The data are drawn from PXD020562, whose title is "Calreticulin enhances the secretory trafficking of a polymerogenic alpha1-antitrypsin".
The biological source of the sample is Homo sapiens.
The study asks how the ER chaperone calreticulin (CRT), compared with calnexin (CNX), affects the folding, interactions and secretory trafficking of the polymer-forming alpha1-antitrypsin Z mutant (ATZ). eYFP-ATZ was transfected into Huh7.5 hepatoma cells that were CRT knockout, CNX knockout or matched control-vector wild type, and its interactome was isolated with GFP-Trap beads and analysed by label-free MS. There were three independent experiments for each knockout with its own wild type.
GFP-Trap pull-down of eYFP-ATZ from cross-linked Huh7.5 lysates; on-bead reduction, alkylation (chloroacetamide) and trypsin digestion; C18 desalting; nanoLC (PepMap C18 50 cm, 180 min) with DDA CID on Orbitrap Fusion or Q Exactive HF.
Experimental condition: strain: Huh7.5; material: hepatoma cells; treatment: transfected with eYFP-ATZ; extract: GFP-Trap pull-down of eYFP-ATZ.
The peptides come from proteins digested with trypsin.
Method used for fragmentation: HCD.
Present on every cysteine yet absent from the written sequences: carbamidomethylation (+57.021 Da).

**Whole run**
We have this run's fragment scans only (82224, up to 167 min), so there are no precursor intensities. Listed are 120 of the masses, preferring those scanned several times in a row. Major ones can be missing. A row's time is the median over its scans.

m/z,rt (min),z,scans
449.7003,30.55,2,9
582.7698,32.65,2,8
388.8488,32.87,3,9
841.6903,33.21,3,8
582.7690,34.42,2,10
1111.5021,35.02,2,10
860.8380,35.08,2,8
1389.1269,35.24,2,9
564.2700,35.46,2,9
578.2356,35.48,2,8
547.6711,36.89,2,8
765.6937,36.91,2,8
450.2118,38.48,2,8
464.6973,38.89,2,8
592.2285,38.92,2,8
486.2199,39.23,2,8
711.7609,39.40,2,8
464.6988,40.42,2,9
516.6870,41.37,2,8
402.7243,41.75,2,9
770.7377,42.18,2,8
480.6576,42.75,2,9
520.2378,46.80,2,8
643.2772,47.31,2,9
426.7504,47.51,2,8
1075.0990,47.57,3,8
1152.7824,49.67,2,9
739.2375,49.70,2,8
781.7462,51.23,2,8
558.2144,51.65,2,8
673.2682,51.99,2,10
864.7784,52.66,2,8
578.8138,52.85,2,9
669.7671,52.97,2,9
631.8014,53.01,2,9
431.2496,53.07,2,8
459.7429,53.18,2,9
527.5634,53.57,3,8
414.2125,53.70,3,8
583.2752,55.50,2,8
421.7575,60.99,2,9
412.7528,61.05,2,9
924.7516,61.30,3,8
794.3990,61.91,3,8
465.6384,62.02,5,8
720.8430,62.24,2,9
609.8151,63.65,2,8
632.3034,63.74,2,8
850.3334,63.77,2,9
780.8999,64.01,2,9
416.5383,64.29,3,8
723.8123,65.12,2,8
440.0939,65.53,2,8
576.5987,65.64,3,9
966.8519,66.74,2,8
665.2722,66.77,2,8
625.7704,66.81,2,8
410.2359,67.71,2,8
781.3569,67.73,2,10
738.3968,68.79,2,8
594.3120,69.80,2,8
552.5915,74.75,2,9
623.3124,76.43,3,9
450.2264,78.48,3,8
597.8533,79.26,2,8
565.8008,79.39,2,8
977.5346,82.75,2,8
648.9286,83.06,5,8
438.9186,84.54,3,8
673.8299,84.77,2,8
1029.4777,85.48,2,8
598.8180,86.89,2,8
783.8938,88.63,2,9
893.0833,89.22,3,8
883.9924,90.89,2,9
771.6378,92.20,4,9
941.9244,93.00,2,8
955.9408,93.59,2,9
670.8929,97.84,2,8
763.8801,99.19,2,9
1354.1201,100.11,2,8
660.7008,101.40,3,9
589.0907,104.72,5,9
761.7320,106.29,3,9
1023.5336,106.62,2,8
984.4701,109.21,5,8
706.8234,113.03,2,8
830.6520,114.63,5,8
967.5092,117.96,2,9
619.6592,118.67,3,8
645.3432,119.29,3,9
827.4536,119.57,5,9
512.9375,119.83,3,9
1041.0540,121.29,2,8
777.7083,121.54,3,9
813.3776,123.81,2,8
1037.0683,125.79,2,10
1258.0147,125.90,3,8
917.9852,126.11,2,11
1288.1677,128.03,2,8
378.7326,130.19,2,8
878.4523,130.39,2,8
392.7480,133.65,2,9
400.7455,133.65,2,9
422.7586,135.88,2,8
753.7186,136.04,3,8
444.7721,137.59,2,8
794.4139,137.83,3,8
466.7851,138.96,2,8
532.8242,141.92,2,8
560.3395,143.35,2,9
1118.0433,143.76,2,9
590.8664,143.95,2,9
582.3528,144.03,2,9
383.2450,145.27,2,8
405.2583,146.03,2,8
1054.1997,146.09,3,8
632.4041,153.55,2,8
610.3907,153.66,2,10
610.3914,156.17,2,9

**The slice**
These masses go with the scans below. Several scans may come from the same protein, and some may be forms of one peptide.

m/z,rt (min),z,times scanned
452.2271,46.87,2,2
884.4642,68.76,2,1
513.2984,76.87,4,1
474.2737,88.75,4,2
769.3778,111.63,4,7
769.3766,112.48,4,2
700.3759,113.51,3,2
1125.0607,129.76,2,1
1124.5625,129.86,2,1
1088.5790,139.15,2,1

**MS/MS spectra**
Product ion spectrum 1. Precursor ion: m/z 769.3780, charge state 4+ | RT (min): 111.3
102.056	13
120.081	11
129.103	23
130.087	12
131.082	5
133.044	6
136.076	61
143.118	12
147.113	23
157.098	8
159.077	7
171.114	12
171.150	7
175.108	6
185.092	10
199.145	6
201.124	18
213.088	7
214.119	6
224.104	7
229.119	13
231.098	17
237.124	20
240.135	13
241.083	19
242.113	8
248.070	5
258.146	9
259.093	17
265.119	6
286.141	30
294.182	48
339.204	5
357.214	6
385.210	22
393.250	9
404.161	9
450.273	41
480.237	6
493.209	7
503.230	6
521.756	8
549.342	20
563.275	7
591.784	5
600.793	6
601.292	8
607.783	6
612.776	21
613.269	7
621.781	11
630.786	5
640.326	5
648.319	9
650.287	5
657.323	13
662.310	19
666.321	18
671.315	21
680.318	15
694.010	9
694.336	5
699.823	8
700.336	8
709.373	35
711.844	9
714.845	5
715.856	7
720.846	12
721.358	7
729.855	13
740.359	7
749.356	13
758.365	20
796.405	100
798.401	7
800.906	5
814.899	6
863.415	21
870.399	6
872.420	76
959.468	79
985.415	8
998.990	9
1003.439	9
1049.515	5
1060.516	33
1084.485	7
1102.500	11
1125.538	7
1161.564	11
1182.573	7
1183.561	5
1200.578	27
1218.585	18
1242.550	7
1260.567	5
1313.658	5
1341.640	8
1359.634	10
Possible peptides: unassigned

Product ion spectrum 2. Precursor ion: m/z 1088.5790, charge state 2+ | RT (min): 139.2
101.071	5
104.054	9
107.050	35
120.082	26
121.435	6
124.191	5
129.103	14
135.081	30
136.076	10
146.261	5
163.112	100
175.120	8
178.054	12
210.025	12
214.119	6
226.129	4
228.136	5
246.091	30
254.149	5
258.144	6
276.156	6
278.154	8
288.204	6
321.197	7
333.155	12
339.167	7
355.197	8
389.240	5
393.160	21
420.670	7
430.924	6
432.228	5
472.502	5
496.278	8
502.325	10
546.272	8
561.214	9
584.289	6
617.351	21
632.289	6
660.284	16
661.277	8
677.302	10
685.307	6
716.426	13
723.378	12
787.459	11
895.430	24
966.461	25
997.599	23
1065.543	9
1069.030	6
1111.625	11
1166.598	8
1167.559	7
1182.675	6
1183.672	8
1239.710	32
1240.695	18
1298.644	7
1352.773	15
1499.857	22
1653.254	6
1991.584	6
Possible peptides: {"MNFANVFIGANPLAVDLLEK": "99%"}
Protein: Mitogen-activated protein kinase 14 (MAPK14, Q16539)
Fragment ions: y2 = 276.16, y3 = 389.24, y4 = 502.33, y5 = 617.35, y6 = 716.43, y7 = 787.46, y9 = 997.60, y11 = 1182.68, y13 = 1352.77, y14 = 1499.86, b2 = 246.09, b3 = 393.16, y1-18 = 129.10, y2-18 = 258.14, b5-17 = 561.21, b6-17 = 660.28, int NFA = 333.16, int FANV = 432.23, int PLAVD = 496.28, imm M = 104.05, imm F = 120.08, y11 M+1 = 1183.67

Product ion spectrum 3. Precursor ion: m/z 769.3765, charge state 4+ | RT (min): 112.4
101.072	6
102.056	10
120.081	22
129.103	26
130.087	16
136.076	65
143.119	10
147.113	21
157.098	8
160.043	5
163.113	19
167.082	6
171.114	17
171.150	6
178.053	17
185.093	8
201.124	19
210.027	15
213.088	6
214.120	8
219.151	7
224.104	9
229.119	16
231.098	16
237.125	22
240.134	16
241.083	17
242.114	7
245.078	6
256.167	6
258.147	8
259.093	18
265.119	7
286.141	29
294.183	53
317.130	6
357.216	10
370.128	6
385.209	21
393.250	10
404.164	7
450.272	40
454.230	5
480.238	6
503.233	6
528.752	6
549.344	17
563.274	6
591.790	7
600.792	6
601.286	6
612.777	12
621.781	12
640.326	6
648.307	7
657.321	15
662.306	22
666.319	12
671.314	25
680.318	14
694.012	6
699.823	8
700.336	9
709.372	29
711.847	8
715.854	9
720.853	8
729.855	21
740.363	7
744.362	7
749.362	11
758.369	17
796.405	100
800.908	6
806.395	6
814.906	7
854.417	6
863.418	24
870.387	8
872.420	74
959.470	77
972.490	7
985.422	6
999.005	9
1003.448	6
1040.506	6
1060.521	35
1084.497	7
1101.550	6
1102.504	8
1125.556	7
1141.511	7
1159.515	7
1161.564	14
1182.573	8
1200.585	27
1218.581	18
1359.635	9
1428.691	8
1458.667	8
Possible peptides: none found

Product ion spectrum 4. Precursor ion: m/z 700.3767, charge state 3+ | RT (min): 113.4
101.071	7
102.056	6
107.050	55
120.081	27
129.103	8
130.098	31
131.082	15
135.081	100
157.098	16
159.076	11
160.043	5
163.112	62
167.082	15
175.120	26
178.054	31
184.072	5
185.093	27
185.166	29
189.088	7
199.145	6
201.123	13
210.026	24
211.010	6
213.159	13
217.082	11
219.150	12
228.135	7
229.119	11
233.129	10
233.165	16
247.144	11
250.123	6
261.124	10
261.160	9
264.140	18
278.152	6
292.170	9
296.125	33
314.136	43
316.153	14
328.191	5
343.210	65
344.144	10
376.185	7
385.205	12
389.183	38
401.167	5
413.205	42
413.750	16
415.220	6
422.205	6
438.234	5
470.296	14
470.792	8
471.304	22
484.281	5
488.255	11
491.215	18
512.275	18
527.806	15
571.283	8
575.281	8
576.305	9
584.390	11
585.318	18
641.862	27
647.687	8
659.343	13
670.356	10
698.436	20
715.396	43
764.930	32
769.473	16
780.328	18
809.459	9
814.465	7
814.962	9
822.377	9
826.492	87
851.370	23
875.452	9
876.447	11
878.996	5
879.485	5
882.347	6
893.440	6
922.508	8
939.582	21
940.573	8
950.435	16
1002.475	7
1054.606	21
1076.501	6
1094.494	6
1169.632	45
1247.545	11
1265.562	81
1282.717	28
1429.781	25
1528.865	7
Possible peptides: {"ASPSEVVFLDDIGANLKPAR": "99%"}
Protein: Bifunctional epoxide hydrolase 2 (EPHX2, P34913)
Fragment ions: y1 = 175.12, y3 = 343.21, y4 = 471.30, y5 = 584.39, y6 = 698.44, y7 = 769.47, y8 = 826.49, y8(2+) = 413.75, y9 = 939.58, y9(2+) = 470.30, y10 = 1054.61, y10(2+) = 527.81, y11 = 1169.63, y11(2+) = 585.32, y12 = 1282.72, y12(2+) = 641.86, y13 = 1429.78, y13(2+) = 715.40, y14 = 1528.87, y14(2+) = 764.93, y15(2+) = 814.47, y16(2+) = 879.00, y17(2+) = 922.51, y18(3+) = 647.69, b2 = 159.08, b6 = 571.28, y8-17 = 809.46, a2 = 131.08, a3 = 228.14, int PSE-18 = 296.13, int PSE = 314.14, int SEV = 316.15, int EVV = 328.19, int LDD = 344.14, int SPSE = 401.17, int PSEV = 413.21, int SEVV = 415.22, int FLDD = 491.22, int PSEVV = 512.28, int PSEVVF = 659.34, imm E = 102.06, imm F = 120.08, y15(2+) M+1 = 814.96

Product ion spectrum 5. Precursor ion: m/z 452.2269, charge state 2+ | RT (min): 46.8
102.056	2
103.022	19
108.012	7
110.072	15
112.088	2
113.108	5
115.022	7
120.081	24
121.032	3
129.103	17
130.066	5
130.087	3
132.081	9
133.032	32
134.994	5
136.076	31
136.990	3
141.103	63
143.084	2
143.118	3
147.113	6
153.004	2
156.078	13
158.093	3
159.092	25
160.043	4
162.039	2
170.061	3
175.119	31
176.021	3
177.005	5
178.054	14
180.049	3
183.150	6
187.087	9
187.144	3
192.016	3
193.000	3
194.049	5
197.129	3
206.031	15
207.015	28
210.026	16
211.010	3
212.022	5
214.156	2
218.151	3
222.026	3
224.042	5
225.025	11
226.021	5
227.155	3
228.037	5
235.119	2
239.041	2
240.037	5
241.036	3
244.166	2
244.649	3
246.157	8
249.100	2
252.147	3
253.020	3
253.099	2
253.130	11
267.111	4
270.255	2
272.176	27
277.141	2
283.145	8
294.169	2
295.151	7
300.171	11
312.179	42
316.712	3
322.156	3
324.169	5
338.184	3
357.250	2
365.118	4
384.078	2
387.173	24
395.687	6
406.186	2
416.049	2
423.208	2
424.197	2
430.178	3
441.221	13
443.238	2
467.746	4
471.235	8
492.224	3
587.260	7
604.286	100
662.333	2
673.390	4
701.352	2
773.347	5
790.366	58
Possible peptides: {"LWDMNPK": "65%"}
Protein: E3 ubiquitin-protein ligase TTC3 (TTC3, P53804), if the peptide is right
Fragment ions: y1 = 147.11, y2 = 244.17, y5 = 604.29, y6 = 790.37, y6(2+) = 395.69, b2 = 300.17, y1-18 = 129.10, y1-17 = 130.09, y5-17 = 587.26, y6-17 = 773.35, y6-17(2+) = 387.17, a2 = 272.18, imm W = 159.09

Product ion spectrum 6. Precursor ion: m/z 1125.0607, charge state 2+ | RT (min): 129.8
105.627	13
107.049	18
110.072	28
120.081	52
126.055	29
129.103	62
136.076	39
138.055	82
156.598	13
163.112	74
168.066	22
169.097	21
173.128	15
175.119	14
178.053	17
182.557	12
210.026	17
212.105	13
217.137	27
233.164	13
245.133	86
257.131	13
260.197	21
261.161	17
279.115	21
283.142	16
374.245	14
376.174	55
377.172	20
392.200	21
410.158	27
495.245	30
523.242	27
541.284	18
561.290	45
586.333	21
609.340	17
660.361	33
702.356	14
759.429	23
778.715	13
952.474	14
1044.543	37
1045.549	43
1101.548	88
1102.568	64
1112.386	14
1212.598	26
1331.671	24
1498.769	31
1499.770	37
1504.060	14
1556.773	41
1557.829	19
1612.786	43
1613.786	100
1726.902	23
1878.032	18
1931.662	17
Possible peptides: {"IMMFIGGPATQ(deam)GPGMVVGDELK": "50%", "IMMFIGGPATQGPGMVVGDELK via the M+1 peak": "40%"}
Either deamidation, or the instrument picked a heavier isotope.
Protein: Protein transport protein Sec23A (SEC23A, Q15436)
Fragment ions, taking the likeliest candidate: y2 = 260.20, y5 = 561.29, y6 = 660.36, y7 = 759.43, y10 = 1044.54, y11 = 1101.55, y13 = 1331.67, y15 = 1499.77, y16 = 1556.77, y17 = 1613.79, y18 = 1726.90, b2 = 245.13, b3 = 376.17, b4 = 523.24, y1-18 = 129.10, y12-18 = 1212.60, a2 = 217.14, a4 = 495.25, int PA = 169.10, int GGP = 212.11, int FI-28 = 233.16, int FI = 261.16, int MF = 279.12, int GGPA = 283.14, int MFI = 392.20, int MMF = 410.16, int PGMVVG = 541.28, imm F = 120.08, y10 M+1 = 1045.55

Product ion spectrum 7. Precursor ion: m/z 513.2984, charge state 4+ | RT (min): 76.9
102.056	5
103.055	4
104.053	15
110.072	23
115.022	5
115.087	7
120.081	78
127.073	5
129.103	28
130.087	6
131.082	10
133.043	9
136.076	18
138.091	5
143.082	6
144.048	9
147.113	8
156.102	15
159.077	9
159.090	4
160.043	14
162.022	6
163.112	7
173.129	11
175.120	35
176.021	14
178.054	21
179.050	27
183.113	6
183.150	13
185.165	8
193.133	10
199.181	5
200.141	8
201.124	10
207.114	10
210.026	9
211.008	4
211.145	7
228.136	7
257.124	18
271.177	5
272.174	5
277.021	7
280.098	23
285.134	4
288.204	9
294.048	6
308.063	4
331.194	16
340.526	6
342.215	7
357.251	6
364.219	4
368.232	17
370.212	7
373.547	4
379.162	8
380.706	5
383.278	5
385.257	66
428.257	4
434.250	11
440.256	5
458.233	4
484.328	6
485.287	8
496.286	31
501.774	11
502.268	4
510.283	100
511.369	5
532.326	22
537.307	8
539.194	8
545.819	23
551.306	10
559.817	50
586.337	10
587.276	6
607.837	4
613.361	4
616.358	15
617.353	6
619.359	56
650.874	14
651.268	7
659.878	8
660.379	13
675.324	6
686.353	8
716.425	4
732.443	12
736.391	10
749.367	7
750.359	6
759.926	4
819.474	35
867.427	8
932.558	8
Possible peptides: {"RIIKPCNHVLSLSFPIR": "99%"}
Protein: Glutamate dehydrogenase 1, mitochondrial (GLUD1, P00367) (or a close relative)
Fragment ions: y1 = 175.12, y2 = 288.20, y3 = 385.26, y3(2+) = 193.13, y4 = 532.33, y5 = 619.36, y6 = 732.44, y7 = 819.47, y8 = 932.56, b3 = 383.28, b4 = 511.37, b8(2+) = 510.28, b8(3+) = 340.53, b9(2+) = 559.82, b9(3+) = 373.55, b10(2+) = 616.36, b11(2+) = 659.88, b11(3+) = 440.26, b12(2+) = 716.43, b13(2+) = 759.93, y2-17 = 271.18, y3-17 = 368.23, b8-17(2+) = 501.77, b9-17(2+) = 551.31, b11-18(2+) = 650.87, int LS-28 = 173.13, int LS-18 = 183.11, int PI-28 = 183.15, int LS = 201.12, int PI = 211.15, imm H = 110.07, imm F = 120.08, imm C(cam) = 133.04, b11(2+) M+1 = 660.38

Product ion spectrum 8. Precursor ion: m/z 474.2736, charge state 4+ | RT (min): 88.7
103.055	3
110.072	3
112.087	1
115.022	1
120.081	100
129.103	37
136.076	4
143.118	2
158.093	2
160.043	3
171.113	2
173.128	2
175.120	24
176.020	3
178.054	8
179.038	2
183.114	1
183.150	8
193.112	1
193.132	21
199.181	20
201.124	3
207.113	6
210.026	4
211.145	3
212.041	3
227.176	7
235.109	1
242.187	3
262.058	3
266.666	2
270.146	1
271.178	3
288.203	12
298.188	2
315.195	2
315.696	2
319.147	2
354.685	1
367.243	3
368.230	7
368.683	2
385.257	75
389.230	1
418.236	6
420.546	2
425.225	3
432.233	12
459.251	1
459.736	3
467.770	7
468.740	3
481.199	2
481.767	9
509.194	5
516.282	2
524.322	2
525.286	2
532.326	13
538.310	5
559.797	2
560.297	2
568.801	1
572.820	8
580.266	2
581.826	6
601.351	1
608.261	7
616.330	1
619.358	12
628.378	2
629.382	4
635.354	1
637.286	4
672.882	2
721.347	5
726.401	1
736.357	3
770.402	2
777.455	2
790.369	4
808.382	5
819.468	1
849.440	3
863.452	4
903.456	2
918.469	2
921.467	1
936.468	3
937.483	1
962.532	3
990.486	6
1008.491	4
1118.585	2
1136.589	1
Compared with scan 7, this peptide measures about 156.10 Da lighter. Shared peaks include scan 7's y1, y2, y3, y3(2+), y4, y5 and y7. Moved by the same mass, divided by the ion's charge: that scan's b3 to 227.18 (b2 here), b8(2+) to 432.23 (b7(2+) here), b9(2+) to 481.77 (b8(2+) here), b10(2+) to 538.31 (b9(2+) here), b11(2+) to 581.83 (b10(2+) here).
Possible peptides: {"IIKPCNHVLSLSFPIR": "99%"}
Protein: Glutamate dehydrogenase 1, mitochondrial (GLUD1, P00367) (or a close relative)
Fragment ions: y1 = 175.12, y2 = 288.20, y3 = 385.26, y3(2+) = 193.13, y4 = 532.33, y4(2+) = 266.67, y5 = 619.36, y7 = 819.47, b2 = 227.18, b6 = 726.40, b7 = 863.45, b7(2+) = 432.23, b8 = 962.53, b8(2+) = 481.77, b9(2+) = 538.31, b10(2+) = 581.83, y1-17 = 158.09, y2-17 = 271.18, y3-18 = 367.24, y3-17 = 368.23, y5-18 = 601.35, b10-18(2+) = 572.82, b12-18(2+) = 672.88, a2 = 199.18, int LS-28 = 173.13, int LS-18 = 183.11, int PI-28 = 183.15, int LS = 201.12, int SF-28 = 207.11, int PI = 211.15, int SF = 235.11, int IK = 242.19, int PCNH = 509.19, int PCNHV = 608.26, int PCNHVL = 721.35, imm H = 110.07, imm R-17 = 112.09, imm F = 120.08

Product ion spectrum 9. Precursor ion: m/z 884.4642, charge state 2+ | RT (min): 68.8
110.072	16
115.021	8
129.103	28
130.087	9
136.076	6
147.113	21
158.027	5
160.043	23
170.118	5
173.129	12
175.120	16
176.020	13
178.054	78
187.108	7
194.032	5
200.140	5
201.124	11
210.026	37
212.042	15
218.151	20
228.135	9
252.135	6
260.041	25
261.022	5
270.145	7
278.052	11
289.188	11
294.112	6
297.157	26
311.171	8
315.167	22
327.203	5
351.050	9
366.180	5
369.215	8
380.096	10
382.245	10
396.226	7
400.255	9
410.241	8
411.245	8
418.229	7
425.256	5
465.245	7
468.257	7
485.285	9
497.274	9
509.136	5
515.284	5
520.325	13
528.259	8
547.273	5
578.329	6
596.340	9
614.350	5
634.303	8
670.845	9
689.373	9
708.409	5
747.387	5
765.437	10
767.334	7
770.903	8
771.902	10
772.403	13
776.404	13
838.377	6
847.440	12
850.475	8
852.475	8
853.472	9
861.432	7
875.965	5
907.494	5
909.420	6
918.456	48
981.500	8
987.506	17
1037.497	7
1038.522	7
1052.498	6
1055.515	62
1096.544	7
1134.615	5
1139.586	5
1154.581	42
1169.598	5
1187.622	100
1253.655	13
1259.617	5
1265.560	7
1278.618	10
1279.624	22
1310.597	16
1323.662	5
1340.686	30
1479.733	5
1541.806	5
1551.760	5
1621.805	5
Possible peptides: {"AGVSISVVHGNLSEEAAK": "99%"}
Protein: Oxygen-dependent coproporphyrinogen-III oxidase, mitochondrial (CPOX, P36551)
Fragment ions: y1 = 147.11, y2 = 218.15, y3 = 289.19, y4 = 418.23, y5 = 547.27, y6 = 634.30, y7 = 747.39, y8 = 861.43, y9 = 918.46, y10 = 1055.52, y10(2+) = 528.26, y11 = 1154.58, y12 = 1253.66, y13 = 1340.69, y13(2+) = 670.85, y15(2+) = 770.90, b3 = 228.14, b4 = 315.17, b6 = 515.28, b7 = 614.35, b9 = 850.48, b10 = 907.49, b12 = 1134.62, b15 = 1479.73, b17 = 1621.81, y1-18 = 129.10, y1-17 = 130.09, y2-17 = 201.12, y10-18 = 1037.50, y13-17 = 1323.66, b4-18 = 297.16, b5-18 = 410.24, b6-18 = 497.27, b7-18 = 596.34, a3 = 200.14, p-17(2+) = 875.97, imm H = 110.07

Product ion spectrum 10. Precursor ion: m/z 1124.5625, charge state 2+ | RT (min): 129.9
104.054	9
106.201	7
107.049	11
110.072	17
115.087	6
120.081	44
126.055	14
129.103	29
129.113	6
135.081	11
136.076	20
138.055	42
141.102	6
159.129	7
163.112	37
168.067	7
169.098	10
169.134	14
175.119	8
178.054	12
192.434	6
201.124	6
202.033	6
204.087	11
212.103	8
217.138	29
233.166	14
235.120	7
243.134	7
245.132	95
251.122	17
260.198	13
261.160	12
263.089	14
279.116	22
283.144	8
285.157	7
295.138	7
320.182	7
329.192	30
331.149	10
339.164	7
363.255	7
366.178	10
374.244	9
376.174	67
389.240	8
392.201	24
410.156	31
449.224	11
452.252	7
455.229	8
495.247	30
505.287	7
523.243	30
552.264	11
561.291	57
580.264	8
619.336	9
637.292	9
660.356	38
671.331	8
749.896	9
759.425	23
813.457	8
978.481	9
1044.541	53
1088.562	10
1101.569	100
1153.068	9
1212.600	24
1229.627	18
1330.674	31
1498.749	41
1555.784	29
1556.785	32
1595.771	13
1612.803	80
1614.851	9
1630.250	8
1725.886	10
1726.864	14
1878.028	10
Possible peptides: {"IMMFIGGPATQGPGMVVGDELK": "99%"}
Protein: Protein transport protein Sec23A (SEC23A, Q15436)
Fragment ions: y2 = 260.20, y3 = 389.24, y5 = 561.29, y6 = 660.36, y7 = 759.43, y10 = 1044.54, y11 = 1101.57, y12 = 1229.63, y13 = 1330.67, y15 = 1498.75, y16 = 1555.78, y17 = 1612.80, y18 = 1725.89, b2 = 245.13, b3 = 376.17, b4 = 523.24, y1-18 = 129.10, y12-17 = 1212.60, y17-17 = 1595.77, b18-18 = 1726.86, a2 = 217.14, a4 = 495.25, int PA-28 = 141.10, int PA = 169.10, int GGP = 212.10, int FI-28 = 233.17, int EL = 243.13, int MF-28 = 251.12, int FI = 261.16, int MM = 263.09, int MF = 279.12, int MFI = 392.20, int MMF = 410.16, int MFIG = 449.22, int PATQG = 455.23, imm M = 104.05, imm F = 120.08, y16 M+1 = 1556.79

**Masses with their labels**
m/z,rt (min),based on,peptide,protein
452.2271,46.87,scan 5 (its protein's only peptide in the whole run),LWDMNPK (uncertain),"TTC3, if the peptide is right (rests on one peptide)"
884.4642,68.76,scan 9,AGVSISVVHGNLSEEAAK,CPOX
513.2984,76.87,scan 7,RIIKPCNHVLSLSFPIR,GLUD1 (or a close relative)
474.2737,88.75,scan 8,IIKPCNHVLSLSFPIR,GLUD1 (or a close relative)
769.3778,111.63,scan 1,not assigned,-
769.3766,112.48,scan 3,not assigned,-
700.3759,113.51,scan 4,ASPSEVVFLDDIGANLKPAR,EPHX2
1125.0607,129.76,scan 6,IMMFIGGPATQ(deam)GPGMVVGDELK (uncertain),SEC23A
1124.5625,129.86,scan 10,IMMFIGGPATQGPGMVVGDELK,SEC23A
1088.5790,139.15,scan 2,MNFANVFIGANPLAVDLLEK,MAPK14

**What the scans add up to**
- Scans 7 and 8: 2 peptides of Glutamate dehydrogenase 1, mitochondrial (GLUD1, P00367). These scans cover residues 107-123 of its 558 residues. Each could also come from a close relative.